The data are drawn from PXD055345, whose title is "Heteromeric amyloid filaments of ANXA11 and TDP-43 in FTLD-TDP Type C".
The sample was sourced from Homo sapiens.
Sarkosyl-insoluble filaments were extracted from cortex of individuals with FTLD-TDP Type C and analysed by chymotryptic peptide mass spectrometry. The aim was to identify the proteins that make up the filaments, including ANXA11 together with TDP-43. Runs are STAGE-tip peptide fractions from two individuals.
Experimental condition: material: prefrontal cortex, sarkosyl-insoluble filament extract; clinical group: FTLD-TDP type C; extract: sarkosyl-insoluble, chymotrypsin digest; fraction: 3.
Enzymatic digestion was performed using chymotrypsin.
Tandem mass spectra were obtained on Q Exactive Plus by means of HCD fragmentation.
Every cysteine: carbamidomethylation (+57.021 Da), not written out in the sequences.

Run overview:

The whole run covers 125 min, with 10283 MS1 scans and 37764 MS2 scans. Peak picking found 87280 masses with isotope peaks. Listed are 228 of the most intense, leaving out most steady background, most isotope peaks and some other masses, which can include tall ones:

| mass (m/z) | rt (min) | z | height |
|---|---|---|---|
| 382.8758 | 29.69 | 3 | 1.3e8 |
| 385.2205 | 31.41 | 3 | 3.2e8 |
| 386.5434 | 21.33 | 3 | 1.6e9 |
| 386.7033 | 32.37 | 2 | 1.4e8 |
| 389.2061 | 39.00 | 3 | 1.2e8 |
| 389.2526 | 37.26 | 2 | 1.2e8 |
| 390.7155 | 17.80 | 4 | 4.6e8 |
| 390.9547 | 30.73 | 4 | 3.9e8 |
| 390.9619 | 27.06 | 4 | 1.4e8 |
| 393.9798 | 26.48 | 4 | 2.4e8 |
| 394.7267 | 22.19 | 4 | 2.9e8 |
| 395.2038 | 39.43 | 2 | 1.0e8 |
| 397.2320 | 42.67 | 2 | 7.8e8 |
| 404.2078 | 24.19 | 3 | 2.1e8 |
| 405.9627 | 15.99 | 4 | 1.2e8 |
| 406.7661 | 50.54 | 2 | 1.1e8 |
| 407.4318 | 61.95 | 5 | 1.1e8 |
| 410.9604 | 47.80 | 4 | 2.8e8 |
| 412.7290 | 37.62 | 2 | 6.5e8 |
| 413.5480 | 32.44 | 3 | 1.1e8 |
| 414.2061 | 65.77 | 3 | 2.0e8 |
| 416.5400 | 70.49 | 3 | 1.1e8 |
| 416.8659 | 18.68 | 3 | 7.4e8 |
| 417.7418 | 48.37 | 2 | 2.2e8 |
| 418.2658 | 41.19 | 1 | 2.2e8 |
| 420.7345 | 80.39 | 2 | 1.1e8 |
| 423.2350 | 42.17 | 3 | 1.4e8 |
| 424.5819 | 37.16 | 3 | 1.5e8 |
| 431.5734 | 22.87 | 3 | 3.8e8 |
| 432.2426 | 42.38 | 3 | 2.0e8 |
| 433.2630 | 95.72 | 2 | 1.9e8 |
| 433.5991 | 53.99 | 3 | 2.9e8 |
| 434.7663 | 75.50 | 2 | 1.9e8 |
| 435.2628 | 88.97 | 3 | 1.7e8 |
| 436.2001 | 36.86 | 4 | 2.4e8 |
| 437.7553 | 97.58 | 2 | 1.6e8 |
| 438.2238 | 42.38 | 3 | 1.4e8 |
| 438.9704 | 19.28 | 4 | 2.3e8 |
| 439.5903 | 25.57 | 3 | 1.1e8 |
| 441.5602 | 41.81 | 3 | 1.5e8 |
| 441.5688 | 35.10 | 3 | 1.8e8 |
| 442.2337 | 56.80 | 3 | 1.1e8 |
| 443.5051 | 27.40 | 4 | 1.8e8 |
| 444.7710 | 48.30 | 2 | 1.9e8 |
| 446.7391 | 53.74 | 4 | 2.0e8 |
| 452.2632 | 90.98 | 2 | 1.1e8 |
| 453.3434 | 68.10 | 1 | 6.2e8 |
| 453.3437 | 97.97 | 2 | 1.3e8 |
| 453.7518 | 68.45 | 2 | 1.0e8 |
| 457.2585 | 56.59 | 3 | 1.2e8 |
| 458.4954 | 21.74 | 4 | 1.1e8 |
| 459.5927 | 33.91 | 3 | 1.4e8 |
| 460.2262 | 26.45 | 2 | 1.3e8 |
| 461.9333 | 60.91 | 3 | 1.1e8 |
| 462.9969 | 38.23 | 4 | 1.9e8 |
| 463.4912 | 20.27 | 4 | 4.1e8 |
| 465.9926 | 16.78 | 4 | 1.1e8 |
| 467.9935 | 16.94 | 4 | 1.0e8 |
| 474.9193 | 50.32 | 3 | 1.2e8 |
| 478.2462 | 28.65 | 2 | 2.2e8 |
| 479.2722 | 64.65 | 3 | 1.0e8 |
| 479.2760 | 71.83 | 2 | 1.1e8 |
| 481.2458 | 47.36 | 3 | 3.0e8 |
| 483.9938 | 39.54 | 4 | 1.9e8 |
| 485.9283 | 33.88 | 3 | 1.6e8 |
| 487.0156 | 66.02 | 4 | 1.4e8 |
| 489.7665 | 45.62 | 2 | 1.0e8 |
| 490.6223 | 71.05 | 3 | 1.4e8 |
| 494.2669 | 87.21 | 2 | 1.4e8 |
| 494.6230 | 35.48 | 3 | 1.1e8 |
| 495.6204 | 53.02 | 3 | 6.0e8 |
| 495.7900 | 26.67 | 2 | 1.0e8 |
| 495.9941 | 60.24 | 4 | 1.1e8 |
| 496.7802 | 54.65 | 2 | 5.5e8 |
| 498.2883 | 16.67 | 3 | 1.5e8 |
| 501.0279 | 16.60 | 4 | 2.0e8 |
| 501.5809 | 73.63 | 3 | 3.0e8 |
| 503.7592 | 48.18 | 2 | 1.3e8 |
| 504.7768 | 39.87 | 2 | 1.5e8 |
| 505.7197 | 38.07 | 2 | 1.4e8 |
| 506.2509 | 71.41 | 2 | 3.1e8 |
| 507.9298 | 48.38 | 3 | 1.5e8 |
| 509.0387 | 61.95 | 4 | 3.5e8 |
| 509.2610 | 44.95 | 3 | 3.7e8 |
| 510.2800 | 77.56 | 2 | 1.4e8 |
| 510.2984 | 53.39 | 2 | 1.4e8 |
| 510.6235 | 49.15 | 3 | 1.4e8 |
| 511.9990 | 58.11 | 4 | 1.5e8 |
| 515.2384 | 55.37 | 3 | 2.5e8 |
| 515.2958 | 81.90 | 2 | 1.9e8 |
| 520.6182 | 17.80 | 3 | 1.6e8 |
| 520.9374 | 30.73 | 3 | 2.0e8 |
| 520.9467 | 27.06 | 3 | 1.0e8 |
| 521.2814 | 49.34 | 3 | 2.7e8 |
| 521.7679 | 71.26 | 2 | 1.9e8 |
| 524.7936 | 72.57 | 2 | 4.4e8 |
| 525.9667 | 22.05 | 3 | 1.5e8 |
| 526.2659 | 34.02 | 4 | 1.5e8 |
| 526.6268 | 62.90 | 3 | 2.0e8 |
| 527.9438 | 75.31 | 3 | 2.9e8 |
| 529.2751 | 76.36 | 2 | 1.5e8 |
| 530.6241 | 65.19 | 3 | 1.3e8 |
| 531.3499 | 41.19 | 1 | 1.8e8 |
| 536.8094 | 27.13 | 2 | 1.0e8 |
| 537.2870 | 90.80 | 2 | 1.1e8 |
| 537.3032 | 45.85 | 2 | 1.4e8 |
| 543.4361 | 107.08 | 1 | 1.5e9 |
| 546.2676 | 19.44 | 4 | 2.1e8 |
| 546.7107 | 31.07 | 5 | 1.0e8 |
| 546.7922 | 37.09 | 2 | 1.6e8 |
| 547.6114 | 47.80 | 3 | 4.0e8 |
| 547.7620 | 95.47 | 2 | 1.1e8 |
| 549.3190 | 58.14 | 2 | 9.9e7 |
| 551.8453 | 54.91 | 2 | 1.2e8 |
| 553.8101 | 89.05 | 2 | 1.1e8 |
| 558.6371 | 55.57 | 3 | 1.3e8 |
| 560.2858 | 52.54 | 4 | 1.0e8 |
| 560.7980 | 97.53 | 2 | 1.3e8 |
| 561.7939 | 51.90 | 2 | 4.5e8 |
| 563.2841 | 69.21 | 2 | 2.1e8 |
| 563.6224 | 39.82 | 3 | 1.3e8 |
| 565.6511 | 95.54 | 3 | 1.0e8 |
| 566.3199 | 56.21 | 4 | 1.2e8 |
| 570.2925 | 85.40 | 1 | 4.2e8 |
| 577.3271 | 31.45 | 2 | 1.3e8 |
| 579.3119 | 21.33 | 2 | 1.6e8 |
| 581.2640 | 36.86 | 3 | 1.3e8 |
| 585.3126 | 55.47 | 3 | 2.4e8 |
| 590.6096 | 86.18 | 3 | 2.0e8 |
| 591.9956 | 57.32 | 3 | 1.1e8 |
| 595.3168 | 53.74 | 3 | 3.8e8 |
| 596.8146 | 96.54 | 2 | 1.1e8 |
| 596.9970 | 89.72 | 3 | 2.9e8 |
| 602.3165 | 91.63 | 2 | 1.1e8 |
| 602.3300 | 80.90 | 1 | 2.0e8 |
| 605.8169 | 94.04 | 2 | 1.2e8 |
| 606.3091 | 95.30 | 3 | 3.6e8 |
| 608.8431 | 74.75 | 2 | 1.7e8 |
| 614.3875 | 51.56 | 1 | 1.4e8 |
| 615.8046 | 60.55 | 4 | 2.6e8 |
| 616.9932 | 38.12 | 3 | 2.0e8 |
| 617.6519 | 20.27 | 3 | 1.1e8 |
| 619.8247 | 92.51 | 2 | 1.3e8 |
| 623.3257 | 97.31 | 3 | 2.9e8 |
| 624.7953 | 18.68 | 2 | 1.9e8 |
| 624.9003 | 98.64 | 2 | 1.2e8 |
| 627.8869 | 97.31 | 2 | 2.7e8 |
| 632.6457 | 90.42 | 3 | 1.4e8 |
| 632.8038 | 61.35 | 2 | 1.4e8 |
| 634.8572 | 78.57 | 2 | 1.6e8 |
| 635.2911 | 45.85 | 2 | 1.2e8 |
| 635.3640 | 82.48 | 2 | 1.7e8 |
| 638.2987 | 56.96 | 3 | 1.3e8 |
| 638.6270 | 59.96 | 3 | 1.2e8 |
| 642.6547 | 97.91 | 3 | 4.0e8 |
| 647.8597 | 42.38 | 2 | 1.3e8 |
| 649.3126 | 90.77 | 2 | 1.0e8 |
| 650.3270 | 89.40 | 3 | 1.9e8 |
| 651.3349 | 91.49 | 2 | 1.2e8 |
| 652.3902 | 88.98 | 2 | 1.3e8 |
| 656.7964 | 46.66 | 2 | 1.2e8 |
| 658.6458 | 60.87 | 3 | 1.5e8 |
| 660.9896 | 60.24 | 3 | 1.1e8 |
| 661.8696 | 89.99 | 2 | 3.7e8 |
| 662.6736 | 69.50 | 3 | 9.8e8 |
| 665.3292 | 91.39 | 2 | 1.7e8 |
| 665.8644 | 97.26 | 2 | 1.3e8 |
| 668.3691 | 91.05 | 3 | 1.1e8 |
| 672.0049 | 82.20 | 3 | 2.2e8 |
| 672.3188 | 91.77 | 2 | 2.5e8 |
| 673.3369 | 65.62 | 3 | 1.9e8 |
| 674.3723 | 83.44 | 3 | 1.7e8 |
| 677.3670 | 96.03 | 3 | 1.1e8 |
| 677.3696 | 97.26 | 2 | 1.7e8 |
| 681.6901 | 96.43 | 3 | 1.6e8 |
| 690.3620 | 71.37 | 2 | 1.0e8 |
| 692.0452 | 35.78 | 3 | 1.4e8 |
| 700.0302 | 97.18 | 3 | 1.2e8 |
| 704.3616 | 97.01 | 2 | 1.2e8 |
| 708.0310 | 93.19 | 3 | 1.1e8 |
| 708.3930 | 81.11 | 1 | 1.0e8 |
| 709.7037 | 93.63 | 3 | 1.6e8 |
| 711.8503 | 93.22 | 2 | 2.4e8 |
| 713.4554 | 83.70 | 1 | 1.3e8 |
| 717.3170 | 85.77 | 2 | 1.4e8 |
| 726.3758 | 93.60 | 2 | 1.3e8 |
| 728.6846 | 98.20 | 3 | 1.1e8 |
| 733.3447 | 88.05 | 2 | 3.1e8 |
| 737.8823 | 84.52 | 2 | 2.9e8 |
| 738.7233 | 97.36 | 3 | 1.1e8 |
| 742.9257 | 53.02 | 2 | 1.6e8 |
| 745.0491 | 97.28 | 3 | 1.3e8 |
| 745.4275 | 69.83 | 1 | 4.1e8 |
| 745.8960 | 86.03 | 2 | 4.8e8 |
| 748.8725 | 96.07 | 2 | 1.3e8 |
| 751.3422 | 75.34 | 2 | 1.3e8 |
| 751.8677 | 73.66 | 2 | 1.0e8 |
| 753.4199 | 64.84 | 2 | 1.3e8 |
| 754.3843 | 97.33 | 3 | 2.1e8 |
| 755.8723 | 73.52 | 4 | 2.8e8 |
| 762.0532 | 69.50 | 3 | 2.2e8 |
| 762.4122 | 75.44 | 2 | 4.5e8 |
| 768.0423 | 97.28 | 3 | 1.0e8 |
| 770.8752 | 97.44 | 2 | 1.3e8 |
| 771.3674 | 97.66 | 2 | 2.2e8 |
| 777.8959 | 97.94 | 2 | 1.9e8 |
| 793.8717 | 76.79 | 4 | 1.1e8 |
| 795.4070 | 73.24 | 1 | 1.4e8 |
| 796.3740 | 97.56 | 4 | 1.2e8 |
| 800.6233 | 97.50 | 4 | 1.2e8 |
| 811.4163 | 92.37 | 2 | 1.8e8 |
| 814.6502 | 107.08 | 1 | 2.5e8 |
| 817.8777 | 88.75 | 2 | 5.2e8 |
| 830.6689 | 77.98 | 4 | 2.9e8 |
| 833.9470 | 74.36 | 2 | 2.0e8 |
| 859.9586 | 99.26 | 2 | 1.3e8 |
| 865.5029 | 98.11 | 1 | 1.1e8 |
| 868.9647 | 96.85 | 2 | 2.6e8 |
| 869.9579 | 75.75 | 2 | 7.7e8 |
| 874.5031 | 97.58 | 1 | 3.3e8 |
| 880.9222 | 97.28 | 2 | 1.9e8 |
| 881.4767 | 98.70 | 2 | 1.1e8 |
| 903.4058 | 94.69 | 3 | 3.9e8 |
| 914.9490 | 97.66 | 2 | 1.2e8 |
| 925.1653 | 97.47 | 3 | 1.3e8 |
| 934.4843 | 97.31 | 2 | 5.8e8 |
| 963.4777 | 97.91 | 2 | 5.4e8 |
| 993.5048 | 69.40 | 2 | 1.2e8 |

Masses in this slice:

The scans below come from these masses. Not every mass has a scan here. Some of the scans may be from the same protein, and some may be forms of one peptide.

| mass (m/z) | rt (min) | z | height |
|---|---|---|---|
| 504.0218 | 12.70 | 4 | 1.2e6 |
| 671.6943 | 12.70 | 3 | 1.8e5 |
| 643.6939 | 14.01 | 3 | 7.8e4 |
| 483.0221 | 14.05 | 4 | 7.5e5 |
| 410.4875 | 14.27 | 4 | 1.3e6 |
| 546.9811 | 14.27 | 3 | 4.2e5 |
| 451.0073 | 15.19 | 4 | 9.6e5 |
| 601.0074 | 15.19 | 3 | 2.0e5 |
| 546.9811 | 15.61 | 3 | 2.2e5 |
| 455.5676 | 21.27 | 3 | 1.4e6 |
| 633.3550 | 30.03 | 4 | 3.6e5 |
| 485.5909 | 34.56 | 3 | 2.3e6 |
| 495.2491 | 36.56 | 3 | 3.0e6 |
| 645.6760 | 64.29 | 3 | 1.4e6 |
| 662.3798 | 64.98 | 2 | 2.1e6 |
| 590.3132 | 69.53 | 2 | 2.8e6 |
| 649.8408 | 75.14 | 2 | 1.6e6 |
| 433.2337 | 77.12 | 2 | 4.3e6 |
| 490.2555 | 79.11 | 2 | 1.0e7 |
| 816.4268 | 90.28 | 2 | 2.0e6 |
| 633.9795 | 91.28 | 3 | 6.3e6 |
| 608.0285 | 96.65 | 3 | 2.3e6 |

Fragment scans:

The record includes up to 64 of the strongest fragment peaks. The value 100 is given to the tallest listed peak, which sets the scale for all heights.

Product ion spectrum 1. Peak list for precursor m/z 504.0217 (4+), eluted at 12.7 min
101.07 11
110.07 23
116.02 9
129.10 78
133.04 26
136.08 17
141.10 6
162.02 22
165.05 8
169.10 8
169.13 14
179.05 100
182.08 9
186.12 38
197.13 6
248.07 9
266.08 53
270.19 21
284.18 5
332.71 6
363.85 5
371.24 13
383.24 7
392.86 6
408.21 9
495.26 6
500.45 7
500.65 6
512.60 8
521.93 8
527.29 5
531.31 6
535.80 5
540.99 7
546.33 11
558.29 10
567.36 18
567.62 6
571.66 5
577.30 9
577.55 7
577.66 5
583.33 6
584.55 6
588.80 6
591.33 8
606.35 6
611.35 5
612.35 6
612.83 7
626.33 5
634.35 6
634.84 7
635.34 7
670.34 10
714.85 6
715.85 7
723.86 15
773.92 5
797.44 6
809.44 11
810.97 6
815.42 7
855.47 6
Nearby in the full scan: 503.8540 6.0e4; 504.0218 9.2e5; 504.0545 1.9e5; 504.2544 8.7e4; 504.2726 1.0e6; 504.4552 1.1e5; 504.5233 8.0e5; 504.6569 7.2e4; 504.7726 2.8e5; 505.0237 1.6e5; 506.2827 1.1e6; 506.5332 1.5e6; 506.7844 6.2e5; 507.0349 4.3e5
ID: GKGKPVPTQGSRKGGALQSC
Probability correct: 90%
Source protein: 2',3'-cyclic-nucleotide 3'-phosphodiesterase (CNP, P09543)
Interpreted peaks:
y1 179.05
y2 266.08
y14(2+) 723.86
b2 186.12
b4 371.24
b6 567.36
b6(2+) 284.18
b7(2+) 332.71
b8(2+) 383.24
b18(3+) 583.33
b19(3+) 612.35
y2-H2O 248.07
y14-H2O(2+) 714.85
b2-NH3 169.10
Imm-Q 101.07
Imm-C(cam) 133.04

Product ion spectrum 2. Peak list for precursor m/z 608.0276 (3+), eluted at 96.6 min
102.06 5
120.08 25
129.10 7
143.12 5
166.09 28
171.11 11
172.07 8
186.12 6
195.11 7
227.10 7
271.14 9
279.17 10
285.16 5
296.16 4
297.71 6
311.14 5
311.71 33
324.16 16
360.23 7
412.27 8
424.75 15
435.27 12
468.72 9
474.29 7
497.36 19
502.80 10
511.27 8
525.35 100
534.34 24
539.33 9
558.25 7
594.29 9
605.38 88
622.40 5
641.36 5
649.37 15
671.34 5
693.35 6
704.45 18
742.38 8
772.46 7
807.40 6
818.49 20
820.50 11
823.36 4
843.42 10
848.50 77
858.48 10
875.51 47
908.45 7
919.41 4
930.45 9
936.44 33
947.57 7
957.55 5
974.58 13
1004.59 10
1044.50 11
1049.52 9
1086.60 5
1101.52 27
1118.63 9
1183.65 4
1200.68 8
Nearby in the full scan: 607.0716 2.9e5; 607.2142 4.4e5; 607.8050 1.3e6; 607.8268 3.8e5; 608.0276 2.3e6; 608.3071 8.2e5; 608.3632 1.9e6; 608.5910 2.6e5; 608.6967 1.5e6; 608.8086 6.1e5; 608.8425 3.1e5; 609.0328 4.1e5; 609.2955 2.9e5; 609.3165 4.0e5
ID: VRGVIPPEVGNVAVRLF
Probability correct: 99%
Source protein: Cytosolic endo-beta-N-acetylglucosaminidase (ENGASE, Q8NFI3)
Interpreted peaks:
y1 166.09
y2 279.17
y3 435.27
y4 534.34
y5 605.38
y6 704.45
y7 818.49
y8 875.51
y9 974.58
y11 1200.68
y12(2+) 649.37
b4 412.27
b5 525.35
b6 622.40
b6(2+) 311.71
b7(2+) 360.23
b8 848.50
b8(2+) 424.75
b9 947.57
b9(2+) 474.29
b10 1004.59
b10(2+) 502.80
b11 1118.63
b15(2+) 772.46
y8-NH3 858.48
y9-NH3 957.55
y10-NH3 1086.60
y11-NH3 1183.65
b2-NH3(2+) 120.08
a5 497.36
a8 820.50
internal VA-CO 143.12
internal VA 171.11
internal GN 172.07
internal PP 195.11
internal PE 227.10
internal VGN 271.14
internal NVA 285.16
internal PPE 324.16
internal PPEVGN 594.29
Imm-E 102.06

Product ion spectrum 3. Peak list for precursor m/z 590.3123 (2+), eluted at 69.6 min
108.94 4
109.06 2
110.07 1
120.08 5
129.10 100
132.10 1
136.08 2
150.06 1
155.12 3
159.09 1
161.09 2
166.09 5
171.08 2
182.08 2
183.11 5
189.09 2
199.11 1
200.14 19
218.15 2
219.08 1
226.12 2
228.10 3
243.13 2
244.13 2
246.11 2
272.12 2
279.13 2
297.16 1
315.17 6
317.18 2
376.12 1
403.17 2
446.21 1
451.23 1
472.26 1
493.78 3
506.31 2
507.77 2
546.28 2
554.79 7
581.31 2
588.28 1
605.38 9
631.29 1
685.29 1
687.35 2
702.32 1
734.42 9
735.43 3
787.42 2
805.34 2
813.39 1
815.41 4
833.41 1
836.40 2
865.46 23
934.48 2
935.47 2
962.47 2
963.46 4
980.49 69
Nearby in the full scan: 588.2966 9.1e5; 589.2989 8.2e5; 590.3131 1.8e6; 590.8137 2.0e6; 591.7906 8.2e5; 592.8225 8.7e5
ID: AKN[+0.9840]MEVRAIF
Probability correct: 99%
Source protein: 2',3'-cyclic-nucleotide 3'-phosphodiesterase (CNP, P09543)
Interpreted peaks:
y1 166.09
y4 506.31
y5 605.38
y6 734.42
y7 865.46
y8 980.49
y9(2+) 554.79
b2 200.14
b3 315.17
b4 446.21
b8(2+) 451.23
b9(2+) 507.77
y8-H2O 962.47
y8-NH3 963.46
y9-NH3(2+) 546.28
b2-NH3 183.11
b3-H2O 297.16
b7-NH3 813.39
precursor-H2O(2+) 581.31
internal KN[+0.9840] 244.13
internal N[+0.9840]ME 376.12
Imm-F 120.08

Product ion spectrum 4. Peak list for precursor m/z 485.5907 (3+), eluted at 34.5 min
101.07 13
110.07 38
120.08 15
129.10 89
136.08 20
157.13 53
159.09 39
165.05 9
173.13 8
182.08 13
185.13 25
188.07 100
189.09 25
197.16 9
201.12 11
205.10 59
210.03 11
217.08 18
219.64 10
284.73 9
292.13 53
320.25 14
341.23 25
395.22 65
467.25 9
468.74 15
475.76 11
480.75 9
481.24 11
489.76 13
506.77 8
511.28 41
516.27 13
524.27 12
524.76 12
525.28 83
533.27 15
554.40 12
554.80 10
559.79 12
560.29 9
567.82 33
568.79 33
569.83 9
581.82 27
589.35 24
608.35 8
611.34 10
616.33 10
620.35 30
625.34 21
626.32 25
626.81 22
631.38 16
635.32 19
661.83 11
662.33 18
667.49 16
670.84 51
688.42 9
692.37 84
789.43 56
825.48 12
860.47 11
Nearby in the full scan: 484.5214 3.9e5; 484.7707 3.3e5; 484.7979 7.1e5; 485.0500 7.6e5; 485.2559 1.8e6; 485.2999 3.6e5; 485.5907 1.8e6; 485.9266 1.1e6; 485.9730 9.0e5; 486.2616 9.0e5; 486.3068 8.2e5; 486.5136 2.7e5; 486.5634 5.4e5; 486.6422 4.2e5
ID: no confident match

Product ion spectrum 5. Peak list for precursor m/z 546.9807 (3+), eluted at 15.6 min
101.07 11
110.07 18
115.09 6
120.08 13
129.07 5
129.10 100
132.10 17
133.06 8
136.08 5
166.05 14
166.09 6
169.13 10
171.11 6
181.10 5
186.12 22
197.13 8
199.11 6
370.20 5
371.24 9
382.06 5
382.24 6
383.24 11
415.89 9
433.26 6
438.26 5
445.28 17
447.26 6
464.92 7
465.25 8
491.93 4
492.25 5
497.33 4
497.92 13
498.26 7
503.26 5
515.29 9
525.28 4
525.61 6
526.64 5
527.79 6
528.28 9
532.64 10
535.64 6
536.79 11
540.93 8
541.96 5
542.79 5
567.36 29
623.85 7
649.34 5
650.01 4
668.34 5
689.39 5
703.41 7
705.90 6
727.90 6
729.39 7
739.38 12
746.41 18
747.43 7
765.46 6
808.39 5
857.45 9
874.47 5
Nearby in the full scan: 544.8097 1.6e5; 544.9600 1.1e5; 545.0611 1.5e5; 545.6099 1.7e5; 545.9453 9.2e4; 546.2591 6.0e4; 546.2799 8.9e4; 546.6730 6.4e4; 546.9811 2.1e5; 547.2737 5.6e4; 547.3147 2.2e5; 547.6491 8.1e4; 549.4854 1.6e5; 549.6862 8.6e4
Against scan 1, this peptide measures about 374.14 Da lighter. The peaks in common include scan 1's b2, b4, b6 and b8(2+). Shifted by that mass, divided by the ion's charge: that scan's y14(2+) to 536.79 (y11(2+) here).
ID: GKGKPVPTQGSR[+0.9840]KGGAL
Probability correct: 90%
Source protein: 2',3'-cyclic-nucleotide 3'-phosphodiesterase (CNP, P09543)
Interpreted peaks:
y1 132.10
y5 445.28
y7 689.39
y8 746.41
y9 874.47
y11(2+) 536.79
b2 186.12
b4 371.24
b6 567.36
b8 765.46
b8(2+) 383.24
b9(2+) 447.26
y8-NH3 729.39
y9-NH3 857.45
y11-H2O(2+) 527.79
y11-NH3(2+) 528.28
internal GKPV 382.24
Imm-Q 101.07

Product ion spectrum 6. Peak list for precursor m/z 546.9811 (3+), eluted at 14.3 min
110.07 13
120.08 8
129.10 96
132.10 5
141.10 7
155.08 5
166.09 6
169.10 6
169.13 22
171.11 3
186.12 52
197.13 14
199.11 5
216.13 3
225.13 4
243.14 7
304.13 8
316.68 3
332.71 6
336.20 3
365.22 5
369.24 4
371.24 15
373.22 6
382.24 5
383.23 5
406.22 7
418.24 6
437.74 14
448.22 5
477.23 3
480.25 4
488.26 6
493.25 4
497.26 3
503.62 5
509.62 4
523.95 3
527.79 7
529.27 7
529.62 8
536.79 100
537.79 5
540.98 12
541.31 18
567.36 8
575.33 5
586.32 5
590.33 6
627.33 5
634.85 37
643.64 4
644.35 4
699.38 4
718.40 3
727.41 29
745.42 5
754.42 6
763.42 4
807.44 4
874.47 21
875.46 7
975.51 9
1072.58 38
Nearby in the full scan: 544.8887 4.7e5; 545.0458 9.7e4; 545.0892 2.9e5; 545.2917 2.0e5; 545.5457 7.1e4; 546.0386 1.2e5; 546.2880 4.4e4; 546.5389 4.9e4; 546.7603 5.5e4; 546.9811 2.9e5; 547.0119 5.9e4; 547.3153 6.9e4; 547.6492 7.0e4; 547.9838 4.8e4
Same precursor as scan 5. A modification may sit on another residue here, which would move the fragments between the two sites. Recurring here: that scan's b2, b4, b6, b8(2+), y1, y9 and y11(2+).
ID: GKGKPVPTQ[+0.9840]GSRKGGAL
Probability correct: 99%
Source protein: 2',3'-cyclic-nucleotide 3'-phosphodiesterase (CNP, P09543)
Interpreted peaks:
y1 132.10
y8 745.42
y8(2+) 373.22
y9 874.47
y9(2+) 437.74
y10(2+) 488.26
y11 1072.58
y11(2+) 536.79
y12(2+) 586.32
y13(2+) 634.85
y15(2+) 727.41
b2 186.12
b3 243.14
b4 371.24
b6 567.36
b7(2+) 332.71
b8(2+) 383.23
b16(2+) 754.42
y11-H2O(2+) 527.79
y15-H2O(2+) 718.40
b2-NH3 169.10
b3-H2O 225.13
precursor-H2O(3+) 540.98
precursor-NH3(3+) 541.31
internal PV-CO 169.13
internal PT-CO 171.11
internal PV 197.13
internal PT 199.11
internal GKPV 382.24

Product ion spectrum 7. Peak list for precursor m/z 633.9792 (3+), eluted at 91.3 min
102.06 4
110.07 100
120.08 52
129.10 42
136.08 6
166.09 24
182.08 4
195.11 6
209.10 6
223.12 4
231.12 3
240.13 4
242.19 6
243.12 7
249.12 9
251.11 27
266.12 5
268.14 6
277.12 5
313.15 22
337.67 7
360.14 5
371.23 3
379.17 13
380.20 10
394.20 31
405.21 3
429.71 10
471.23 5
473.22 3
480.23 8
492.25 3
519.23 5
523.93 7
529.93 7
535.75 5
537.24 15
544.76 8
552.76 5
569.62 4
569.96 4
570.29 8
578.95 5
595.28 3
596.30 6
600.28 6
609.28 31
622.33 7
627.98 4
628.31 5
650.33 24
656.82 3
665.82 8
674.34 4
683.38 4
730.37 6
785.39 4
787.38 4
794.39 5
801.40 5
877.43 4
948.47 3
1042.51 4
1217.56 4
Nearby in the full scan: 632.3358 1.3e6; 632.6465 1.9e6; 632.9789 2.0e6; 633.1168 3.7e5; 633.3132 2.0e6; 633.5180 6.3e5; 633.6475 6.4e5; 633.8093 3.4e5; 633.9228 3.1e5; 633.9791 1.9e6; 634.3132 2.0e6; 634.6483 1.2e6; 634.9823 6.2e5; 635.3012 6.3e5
ID: [+42.0106]-AHQTGIHATEELKEFF
Probability correct: 99%
Source protein: Twinfilin-2 (TWF2, Q6IBS0)
Interpreted peaks:
y1 166.09
y2 313.15
y4 570.29
y5 683.38
y7(2+) 471.23
y8 1042.51
y15(3+) 596.30
b2 251.11
b3 379.17
b6 650.33
b7 787.38
b7(2+) 394.20
b8(2+) 429.71
b10(2+) 544.76
b11 1217.56
b11(2+) 609.28
b12(2+) 665.82
b14(2+) 794.39
b5-H2O 519.23
b10-H2O(2+) 535.75
b11-H2O(2+) 600.28
b12-H2O(2+) 656.82
b14-H2O(2+) 785.39
a2 223.12
a6 622.33
precursor-H2O(3+) 627.98
precursor-NH3(3+) 628.31
internal HA 209.10
internal LK 242.19
internal EF-CO 249.12
internal HQ 266.12
internal EF 277.12
internal TEE 360.14
internal ELK 371.23
internal KEF 405.21
internal TEEL 473.22
Imm-E 102.06
Imm-H 110.07
Imm-F 120.08

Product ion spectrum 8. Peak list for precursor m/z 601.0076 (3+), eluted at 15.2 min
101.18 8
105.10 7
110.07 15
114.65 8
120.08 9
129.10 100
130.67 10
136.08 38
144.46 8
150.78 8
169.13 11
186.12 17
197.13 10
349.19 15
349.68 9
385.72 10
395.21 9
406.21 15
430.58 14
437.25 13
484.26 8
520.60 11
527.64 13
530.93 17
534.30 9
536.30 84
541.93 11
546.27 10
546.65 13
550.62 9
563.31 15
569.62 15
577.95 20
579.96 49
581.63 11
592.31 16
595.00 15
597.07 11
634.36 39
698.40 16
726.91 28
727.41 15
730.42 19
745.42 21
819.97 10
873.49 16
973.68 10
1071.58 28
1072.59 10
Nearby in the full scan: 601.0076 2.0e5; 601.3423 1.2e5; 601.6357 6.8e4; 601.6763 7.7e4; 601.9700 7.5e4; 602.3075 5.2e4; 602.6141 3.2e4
ID: YGKGKPVPTQGSRKGGAL
Probability correct: 90%
Source protein: 2',3'-cyclic-nucleotide 3'-phosphodiesterase (CNP, P09543)
Interpreted peaks:
y8 745.42
y9 873.49
y9(2+) 437.25
y11 1071.58
y11(2+) 536.30
y13(2+) 634.36
y14(2+) 698.40
y15(2+) 726.91
y16(3+) 527.64
y17(3+) 546.65
b3 349.19
b4 406.21
b5 534.30
b7 730.42
y8-H2O 727.41
b12-NH3(2+) 592.31
precursor-H2O(3+) 595.00
internal PV-CO 169.13
internal GK 186.12
internal PV 197.13
Imm-Y 136.08

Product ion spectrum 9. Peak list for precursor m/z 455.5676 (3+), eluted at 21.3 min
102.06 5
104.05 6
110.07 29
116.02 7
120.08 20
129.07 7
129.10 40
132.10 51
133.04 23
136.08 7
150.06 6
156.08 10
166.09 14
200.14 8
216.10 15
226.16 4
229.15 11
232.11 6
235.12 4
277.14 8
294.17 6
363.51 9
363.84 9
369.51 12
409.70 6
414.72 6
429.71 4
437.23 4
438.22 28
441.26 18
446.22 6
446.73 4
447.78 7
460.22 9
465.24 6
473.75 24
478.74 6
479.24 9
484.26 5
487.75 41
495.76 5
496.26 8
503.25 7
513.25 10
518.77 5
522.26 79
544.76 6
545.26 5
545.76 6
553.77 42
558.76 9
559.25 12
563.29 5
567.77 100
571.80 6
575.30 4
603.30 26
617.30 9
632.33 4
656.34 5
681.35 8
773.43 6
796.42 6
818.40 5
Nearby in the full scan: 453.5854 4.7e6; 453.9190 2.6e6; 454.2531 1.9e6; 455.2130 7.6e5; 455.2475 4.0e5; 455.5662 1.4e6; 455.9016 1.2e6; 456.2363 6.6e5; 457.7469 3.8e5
ID: TNTAHRHGVCVL
Probability correct: 99%
Source protein: Cytosolic endo-beta-N-acetylglucosaminidase (ENGASE, Q8NFI3)
Interpreted peaks:
y1 132.10
y10(2+) 575.30
y11(2+) 632.33
b2 216.10
b6 681.35
b7 818.40
b7(2+) 409.70
b8(2+) 438.22
b9(2+) 487.75
b10(2+) 567.77
b11(2+) 617.30
b8-NH3(2+) 429.71
b9-H2O(2+) 478.74
b9-NH3(2+) 479.24
b10-H2O(2+) 558.76
b10-NH3(2+) 559.25
Imm-H 110.07
Imm-C(cam) 133.04

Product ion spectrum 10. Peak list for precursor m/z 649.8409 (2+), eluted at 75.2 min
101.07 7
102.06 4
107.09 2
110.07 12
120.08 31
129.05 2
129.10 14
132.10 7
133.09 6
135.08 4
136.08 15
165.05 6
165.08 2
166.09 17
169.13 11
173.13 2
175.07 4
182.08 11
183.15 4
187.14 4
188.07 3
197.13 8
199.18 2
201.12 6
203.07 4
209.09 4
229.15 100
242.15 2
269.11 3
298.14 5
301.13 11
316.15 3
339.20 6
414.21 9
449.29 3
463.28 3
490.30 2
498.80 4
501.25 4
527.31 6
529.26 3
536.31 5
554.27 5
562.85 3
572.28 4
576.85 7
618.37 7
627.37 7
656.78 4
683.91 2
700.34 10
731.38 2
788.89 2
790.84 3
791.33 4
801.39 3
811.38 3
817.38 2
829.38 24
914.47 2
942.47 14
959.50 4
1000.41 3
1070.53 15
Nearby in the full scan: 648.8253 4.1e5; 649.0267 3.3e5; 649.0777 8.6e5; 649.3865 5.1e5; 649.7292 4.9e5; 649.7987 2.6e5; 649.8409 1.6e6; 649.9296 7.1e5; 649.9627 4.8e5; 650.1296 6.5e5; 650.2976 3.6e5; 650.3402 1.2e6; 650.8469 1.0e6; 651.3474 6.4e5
ID: YHLSAQEIQPL
Probability correct: 99%
Source protein: Cytosolic endo-beta-N-acetylglucosaminidase (ENGASE, Q8NFI3)
Interpreted peaks:
y1 132.10
y2 229.15
b2 301.13
b3 414.21
b4 501.25
b5 572.28
b6 700.34
b7 829.38
b8 942.47
b9 1070.53
y3-H2O 339.20
b5-H2O 554.27
b7-H2O 811.38
a7 801.39
internal LS-CO 173.13
internal LS 201.12
internal IQ 242.15
Imm-Q 101.07
Imm-E 102.06
Imm-H 110.07
Imm-Y 136.08

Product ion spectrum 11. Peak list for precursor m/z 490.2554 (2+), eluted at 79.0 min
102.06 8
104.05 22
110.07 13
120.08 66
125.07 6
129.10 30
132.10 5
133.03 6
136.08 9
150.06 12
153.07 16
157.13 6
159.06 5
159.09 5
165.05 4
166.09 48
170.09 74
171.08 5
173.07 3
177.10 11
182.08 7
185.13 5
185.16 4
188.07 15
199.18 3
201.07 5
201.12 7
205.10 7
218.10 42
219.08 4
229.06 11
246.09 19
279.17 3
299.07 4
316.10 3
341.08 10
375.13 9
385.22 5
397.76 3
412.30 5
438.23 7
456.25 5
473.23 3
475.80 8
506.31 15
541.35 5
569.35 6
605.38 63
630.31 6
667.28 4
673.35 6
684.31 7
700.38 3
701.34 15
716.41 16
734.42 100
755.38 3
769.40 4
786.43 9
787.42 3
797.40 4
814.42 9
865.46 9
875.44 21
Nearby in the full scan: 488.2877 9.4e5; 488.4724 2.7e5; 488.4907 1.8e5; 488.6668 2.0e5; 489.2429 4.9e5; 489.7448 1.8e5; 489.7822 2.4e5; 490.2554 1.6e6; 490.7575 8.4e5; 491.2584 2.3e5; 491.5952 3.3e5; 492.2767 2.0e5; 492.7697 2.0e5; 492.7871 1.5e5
Compared with scan 3, this peptide measures about 200.11 Da lighter. Shared peaks include scan 3's y1, y4, y5, y6 and y7. Moved by the same mass: that scan's b4 to 246.09 (b2 here).
ID: NMEVRAIF
Probability correct: 99%
Source protein: 2',3'-cyclic-nucleotide 3'-phosphodiesterase (CNP, P09543)
Interpreted peaks:
y1 166.09
y2 279.17
y4 506.31
y5 605.38
y6 734.42
y7 865.46
b2 246.09
b3 375.13
b5 630.31
b6 701.34
b7 814.42
y6-H2O 716.41
b2-NH3 229.06
b6-NH3 684.31
b7-NH3 797.40
a2 218.10
a6 673.35
a7 786.43
internal AI-CO 157.13
internal AI 185.13
internal EVR 385.22
internal EVRA 456.25
Imm-E 102.06
Imm-M 104.05
Imm-F 120.08

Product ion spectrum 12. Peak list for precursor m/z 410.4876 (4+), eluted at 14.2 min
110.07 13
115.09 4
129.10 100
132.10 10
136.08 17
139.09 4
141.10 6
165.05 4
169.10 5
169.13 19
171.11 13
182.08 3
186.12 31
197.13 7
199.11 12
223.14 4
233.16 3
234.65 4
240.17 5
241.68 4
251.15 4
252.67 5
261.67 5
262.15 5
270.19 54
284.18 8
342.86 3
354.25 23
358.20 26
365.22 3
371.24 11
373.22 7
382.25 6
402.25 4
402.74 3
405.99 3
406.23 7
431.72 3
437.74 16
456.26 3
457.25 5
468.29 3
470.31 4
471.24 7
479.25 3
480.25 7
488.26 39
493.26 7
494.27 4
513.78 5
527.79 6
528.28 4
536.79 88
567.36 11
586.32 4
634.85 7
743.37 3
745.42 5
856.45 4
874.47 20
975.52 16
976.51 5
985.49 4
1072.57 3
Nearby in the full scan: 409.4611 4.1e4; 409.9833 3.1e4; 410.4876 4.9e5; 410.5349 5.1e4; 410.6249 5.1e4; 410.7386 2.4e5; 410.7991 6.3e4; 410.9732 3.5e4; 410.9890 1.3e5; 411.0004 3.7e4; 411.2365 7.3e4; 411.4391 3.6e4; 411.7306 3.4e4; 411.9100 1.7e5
The same neutral mass as scan 6, at another charge and at about the same time. Recurring here: that scan's y8(2+), y9, y9(2+), y10(2+), y11, y11(2+), y12(2+) and y13(2+).
ID: GKGKPVPTQ[+0.9840]GSRKGGAL
Probability correct: 99%
Source protein: 2',3'-cyclic-nucleotide 3'-phosphodiesterase (CNP, P09543)
Interpreted peaks:
y1 132.10
y5(2+) 223.14
y8(2+) 373.22
y9 874.47
y9(2+) 437.74
y10 975.52
y10(2+) 488.26
y11 1072.57
y11(2+) 536.79
y11(3+) 358.20
y12(2+) 586.32
y13(2+) 634.85
b2 186.12
b4 371.24
b5 468.29
b5(2+) 234.65
b6 567.36
b6(2+) 284.18
y10-H2O(2+) 479.25
y11-H2O(2+) 527.79
y11-NH3(2+) 528.28
b2-NH3 169.10
precursor-H2O(4+) 405.99
precursor-NH3(4+) 406.23
internal PV-CO 169.13
internal PT-CO 171.11
internal PV 197.13
internal PT 199.11

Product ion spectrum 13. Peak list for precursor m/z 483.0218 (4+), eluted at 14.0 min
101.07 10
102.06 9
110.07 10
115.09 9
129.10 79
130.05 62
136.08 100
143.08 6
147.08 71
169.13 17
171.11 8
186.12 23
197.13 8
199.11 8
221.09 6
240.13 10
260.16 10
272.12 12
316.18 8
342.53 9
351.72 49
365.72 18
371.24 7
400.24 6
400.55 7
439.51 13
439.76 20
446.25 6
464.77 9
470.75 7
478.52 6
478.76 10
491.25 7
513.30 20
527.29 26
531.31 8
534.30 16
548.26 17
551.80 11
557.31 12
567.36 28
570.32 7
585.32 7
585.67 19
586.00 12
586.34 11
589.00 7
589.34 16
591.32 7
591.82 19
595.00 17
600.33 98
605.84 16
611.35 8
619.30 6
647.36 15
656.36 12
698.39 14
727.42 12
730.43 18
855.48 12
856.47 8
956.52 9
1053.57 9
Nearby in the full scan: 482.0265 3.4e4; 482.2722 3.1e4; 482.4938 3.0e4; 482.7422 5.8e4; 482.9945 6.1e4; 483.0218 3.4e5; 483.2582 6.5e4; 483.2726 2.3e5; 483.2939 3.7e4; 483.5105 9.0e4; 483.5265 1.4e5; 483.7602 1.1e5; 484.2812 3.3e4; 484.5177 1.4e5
Compared with scan 8, this peptide measures about 128.06 Da heavier. Recurring here: that scan's b5 and b7. Moved by the same mass, divided by the ion's charge: that scan's y11(2+) to 600.33 (y12(2+) here), y13(2+) to 698.39 (y14(2+) here), y17(3+) to 589.34 (y18(3+) here).
ID: YGKGKPVPTQGSRKGGALQ
Probability correct: 99%
Source protein: 2',3'-cyclic-nucleotide 3'-phosphodiesterase (CNP, P09543)
Interpreted peaks:
y1 147.08
y2 260.16
y11(2+) 551.80
y12(2+) 600.33
y12(3+) 400.55
y14(2+) 698.39
y18(3+) 589.34
b2 221.09
b5 534.30
b6(2+) 316.18
b7 730.43
b7(2+) 365.72
b9(2+) 464.77
b11(2+) 557.31
b18(3+) 595.00
y1-NH3 130.05
y9-H2O 855.48
y9-NH3 856.47
y12-H2O(2+) 591.32
b12-H2O(2+) 591.82
precursor-H2O(4+) 478.52
precursor-NH3(4+) 478.76
internal PV-CO 169.13
internal PT-CO 171.11
internal GK 186.12
internal PV 197.13
internal PT 199.11
internal GKGK 371.24
Imm-Q 101.07
Imm-Y 136.08

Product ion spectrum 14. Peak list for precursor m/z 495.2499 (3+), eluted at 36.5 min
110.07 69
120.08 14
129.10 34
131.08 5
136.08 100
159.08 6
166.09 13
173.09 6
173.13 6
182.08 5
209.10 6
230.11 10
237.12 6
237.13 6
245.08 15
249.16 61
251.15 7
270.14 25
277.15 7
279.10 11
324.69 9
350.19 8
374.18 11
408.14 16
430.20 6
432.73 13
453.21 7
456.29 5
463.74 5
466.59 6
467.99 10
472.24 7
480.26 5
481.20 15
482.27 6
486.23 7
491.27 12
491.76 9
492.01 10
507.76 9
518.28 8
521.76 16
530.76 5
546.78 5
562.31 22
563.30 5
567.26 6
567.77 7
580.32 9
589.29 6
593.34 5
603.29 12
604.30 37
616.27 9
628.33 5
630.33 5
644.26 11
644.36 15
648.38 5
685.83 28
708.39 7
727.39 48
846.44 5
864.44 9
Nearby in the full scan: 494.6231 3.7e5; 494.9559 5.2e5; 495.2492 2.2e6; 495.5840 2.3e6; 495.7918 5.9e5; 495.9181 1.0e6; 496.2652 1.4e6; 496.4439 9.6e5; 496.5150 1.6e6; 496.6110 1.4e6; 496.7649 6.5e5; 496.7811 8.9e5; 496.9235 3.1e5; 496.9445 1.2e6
ID: LYDEVHPKQHAF
Probability correct: 99%
Source protein: Twinfilin-2 (TWF2, Q6IBS0)
Interpreted peaks:
y1 166.09
y2 237.12
y3 374.18
y5 630.33
y6 727.39
y7 864.44
y7(2+) 432.73
y8(2+) 482.27
y9(2+) 546.78
y10(2+) 604.30
y11(2+) 685.83
b2 277.15
a2 249.16
internal HA 209.10
internal VH 237.13
internal DE 245.08
internal YD 279.10
internal YDE 408.14
internal DEVH 481.20
internal HPKQ 491.27
internal PKQHA 562.31
Imm-H 110.07
Imm-F 120.08
Imm-Y 136.08

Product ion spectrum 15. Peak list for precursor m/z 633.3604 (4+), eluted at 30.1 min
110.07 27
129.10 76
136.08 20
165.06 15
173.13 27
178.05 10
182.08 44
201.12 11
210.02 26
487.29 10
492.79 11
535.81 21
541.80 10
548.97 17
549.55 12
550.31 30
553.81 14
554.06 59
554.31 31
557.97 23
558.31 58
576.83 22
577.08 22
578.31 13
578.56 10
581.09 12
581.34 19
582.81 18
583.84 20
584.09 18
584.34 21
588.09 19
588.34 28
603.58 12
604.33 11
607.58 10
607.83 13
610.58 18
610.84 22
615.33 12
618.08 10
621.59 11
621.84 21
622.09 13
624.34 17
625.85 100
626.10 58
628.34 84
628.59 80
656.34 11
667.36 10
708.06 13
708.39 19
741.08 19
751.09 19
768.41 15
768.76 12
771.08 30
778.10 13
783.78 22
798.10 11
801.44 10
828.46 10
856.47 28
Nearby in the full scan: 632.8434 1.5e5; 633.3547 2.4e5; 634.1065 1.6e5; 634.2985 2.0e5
ID: no confident match

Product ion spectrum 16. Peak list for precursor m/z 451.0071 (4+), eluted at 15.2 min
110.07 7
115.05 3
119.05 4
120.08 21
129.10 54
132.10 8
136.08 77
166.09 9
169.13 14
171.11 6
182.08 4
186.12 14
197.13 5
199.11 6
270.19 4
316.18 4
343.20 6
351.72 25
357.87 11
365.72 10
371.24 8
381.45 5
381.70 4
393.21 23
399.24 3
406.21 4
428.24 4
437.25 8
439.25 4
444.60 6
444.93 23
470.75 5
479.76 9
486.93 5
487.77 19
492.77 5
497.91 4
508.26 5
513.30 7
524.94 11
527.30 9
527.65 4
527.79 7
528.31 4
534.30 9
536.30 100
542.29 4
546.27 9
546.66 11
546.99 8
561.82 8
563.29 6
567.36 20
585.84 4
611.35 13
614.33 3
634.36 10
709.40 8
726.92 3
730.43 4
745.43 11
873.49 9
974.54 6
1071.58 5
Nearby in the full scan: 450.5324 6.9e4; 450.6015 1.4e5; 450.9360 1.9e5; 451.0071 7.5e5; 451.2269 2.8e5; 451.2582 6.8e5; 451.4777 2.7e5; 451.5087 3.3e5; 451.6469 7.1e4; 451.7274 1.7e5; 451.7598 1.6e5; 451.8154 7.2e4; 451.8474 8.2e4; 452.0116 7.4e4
Same neutral mass as scan 8, in a different charge state and at about the same time. Recurring here: scan 8's b7, y8, y9, y9(2+), y11, y11(2+), y13(2+) and y15(2+).
ID: YGKGKPVPTQGSRKGGAL
Probability correct: 99%
Source protein: 2',3'-cyclic-nucleotide 3'-phosphodiesterase (CNP, P09543)
Interpreted peaks:
y1 132.10
y8 745.43
y9 873.49
y9(2+) 437.25
y10 974.54
y10(2+) 487.77
y11 1071.58
y11(2+) 536.30
y11(3+) 357.87
y12(2+) 585.84
y13(2+) 634.36
y15(2+) 726.92
b4 406.21
b5 534.30
b6(2+) 316.18
b7 730.43
b7(2+) 365.72
y11-H2O(2+) 527.30
y11-NH3(2+) 527.79
b6-NH3 614.33
internal GG 115.05
internal PV-CO 169.13
internal PT-CO 171.11
internal GK 186.12
internal PV 197.13
internal PT 199.11
internal GKGK 371.24
Imm-Y 136.08

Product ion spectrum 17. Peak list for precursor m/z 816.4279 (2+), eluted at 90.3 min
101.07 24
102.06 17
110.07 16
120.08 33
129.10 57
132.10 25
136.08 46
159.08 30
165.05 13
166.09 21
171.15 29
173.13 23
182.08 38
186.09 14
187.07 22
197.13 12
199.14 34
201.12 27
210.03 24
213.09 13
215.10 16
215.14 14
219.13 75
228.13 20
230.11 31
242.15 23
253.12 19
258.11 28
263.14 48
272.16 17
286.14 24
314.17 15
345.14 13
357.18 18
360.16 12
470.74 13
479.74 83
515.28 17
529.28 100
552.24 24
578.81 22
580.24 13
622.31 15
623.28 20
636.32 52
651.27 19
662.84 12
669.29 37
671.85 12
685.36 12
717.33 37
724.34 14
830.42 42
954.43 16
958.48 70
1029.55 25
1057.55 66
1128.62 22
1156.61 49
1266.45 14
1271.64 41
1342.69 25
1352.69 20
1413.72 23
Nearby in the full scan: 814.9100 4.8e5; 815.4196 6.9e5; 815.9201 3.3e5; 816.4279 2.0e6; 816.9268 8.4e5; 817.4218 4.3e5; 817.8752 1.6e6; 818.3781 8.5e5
ID: TCRLGEIQVVDAASL
Probability correct: 99%
Source protein: Cytosolic endo-beta-N-acetylglucosaminidase (ENGASE, Q8NFI3)
Interpreted peaks:
y1 132.10
y2 219.13
b6 717.33
b7 830.42
b8 958.48
b8(2+) 479.74
b9 1057.55
b9(2+) 529.28
b10 1156.61
b10(2+) 578.81
b11 1271.64
b11(2+) 636.32
b12 1342.69
b12(2+) 671.85
b13 1413.72
y2-H2O 201.12
y3-H2O 272.16
b8-H2O(2+) 470.74
b12-H2O(2+) 662.84
a9 1029.55
a10 1128.62
internal AS 159.08
internal VV-CO 171.15
internal GE 187.07
internal VV 199.14
internal VD 215.10
internal QV 228.13
internal AAS 230.11
internal IQ 242.15
internal DAA 258.11
internal VDA 286.14
internal VVD 314.17
internal DAAS 345.14
internal VDAA 357.18
Imm-Q 101.07
Imm-E 102.06

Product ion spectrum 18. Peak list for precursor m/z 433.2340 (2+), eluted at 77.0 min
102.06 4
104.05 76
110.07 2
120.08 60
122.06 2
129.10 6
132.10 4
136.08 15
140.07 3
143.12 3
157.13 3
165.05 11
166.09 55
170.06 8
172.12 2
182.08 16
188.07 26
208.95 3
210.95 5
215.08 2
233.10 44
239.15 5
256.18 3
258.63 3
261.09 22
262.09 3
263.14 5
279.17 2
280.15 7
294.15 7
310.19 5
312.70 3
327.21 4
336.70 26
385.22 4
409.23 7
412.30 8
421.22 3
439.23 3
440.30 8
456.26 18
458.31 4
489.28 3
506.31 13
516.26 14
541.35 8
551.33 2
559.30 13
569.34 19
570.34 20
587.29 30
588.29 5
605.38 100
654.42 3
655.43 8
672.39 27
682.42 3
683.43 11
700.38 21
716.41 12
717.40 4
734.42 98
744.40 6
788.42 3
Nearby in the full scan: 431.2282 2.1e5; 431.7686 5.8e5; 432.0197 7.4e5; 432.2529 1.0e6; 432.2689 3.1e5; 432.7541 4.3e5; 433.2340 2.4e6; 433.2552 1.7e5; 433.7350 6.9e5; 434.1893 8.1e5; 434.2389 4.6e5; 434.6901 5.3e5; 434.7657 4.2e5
Relative to scan 11, the neutral mass is about 114.04 Da lighter. Recurring here: scan 11's y1, y2, y4, y5 and y6. Moved by the same mass: that scan's b3 to 261.09 (b2 here), b5 to 516.26 (b4 here), b6 to 587.29 (b5 here), b7 to 700.38 (b6 here).
ID: MEVRAIF
Probability correct: 99%
Source protein: 2',3'-cyclic-nucleotide 3'-phosphodiesterase (CNP, P09543)
Interpreted peaks:
y1 166.09
y2 279.17
y4 506.31
y5 605.38
y6 734.42
b2 261.09
b4 516.26
b4(2+) 258.63
b5 587.29
b5(2+) 294.15
b6 700.38
y4-NH3 489.28
y6-H2O 716.41
a2 233.10
a5 559.30
a6 672.39
internal VR 256.18
internal VRA 327.21
internal EVR 385.22
internal VRAI 440.30
internal EVRA 456.26
Imm-E 102.06
Imm-M 104.05
Imm-F 120.08

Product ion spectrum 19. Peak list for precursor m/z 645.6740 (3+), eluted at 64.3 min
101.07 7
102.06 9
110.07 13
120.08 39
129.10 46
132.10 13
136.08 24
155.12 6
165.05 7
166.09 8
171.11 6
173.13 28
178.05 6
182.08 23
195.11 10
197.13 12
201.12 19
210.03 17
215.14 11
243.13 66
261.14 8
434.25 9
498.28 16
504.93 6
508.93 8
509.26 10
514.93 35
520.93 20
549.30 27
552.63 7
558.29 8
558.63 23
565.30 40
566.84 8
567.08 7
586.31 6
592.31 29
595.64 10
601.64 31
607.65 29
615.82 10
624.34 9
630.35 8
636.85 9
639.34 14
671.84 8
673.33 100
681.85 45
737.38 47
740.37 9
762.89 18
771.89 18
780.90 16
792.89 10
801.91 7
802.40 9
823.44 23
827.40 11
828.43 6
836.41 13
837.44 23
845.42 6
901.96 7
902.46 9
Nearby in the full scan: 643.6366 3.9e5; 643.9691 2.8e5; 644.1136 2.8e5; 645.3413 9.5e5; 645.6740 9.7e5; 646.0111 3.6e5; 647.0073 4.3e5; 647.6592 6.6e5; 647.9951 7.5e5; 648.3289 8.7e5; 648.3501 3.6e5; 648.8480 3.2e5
ID: ARGNVVGGRFDTDKSLEL via the M+1 peak
Probability correct: 99%
Source protein: Cytosolic endo-beta-N-acetylglucosaminidase (ENGASE, Q8NFI3)
Interpreted peaks:
y1 132.10
y2 261.14
b5 498.28
b9(2+) 434.25
b11(2+) 565.30
b12(2+) 615.82
b13(2+) 673.33
b14(2+) 737.38
b15(2+) 780.90
b16(2+) 837.44
b17(2+) 901.96
y2-H2O 243.13
y16-NH3(2+) 845.42
b15-H2O(2+) 771.89
precursor-H2O(3+) 639.34
Imm-E 102.06
Imm-F 120.08
b17(2+)+i 902.46

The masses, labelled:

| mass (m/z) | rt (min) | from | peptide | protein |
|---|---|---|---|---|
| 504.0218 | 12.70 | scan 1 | GKGKPVPTQGSRKGGALQSC | CNP |
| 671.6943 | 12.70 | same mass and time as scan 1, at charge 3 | GKGKPVPTQGSRKGGALQSC | CNP |
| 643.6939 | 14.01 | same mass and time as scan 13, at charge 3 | YGKGKPVPTQGSRKGGALQ | CNP |
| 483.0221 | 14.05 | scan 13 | YGKGKPVPTQGSRKGGALQ | CNP |
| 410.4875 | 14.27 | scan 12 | GKGKPVPTQ[+0.9840]GSRKGGAL | CNP |
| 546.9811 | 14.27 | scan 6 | GKGKPVPTQ[+0.9840]GSRKGGAL | CNP |
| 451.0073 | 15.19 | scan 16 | YGKGKPVPTQGSRKGGAL | CNP |
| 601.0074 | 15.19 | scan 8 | YGKGKPVPTQGSRKGGAL | CNP |
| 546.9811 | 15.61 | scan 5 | GKGKPVPTQGSR[+0.9840]KGGAL | CNP |
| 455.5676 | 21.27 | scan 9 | TNTAHRHGVCVL | ENGASE |
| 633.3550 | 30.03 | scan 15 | unassigned | - |
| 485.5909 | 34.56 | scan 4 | unassigned | - |
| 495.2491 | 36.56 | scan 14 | LYDEVHPKQHAF | TWF2 |
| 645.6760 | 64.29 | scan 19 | ARGNVVGGRFDTDKSLEL via the M+1 peak | ENGASE |
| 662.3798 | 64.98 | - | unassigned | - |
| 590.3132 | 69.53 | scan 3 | AKN[+0.9840]MEVRAIF | CNP |
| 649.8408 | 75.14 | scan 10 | YHLSAQEIQPL | ENGASE |
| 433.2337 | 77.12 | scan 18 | MEVRAIF | CNP |
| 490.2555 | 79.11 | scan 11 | NMEVRAIF | CNP |
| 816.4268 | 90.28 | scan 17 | TCRLGEIQVVDAASL | ENGASE |
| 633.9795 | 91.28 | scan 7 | [+42.0106]-AHQTGIHATEELKEFF | TWF2 |
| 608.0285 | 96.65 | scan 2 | VRGVIPPEVGNVAVRLF | ENGASE |

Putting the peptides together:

- Scans 1, 3, 5, 6, 8, 11, 12, 13, 16 and 18: 7 peptides of 2',3'-cyclic-nucleotide 3'-phosphodiesterase (CNP, P09543). These scans cover residues 385-394 and 398-418 of its 421 residues.
- Scans 2, 9, 10, 17 and 19: 5 peptides of Cytosolic endo-beta-N-acetylglucosaminidase (ENGASE, Q8NFI3). These scans cover residues 177-188, 333-350, 425-435, 467-483 and 598-612 of its 743 residues.
- Scans 7 and 14: 2 peptides of Twinfilin-2 (TWF2, Q6IBS0). These scans cover residues 2-17 and 308-319 of its 349 residues.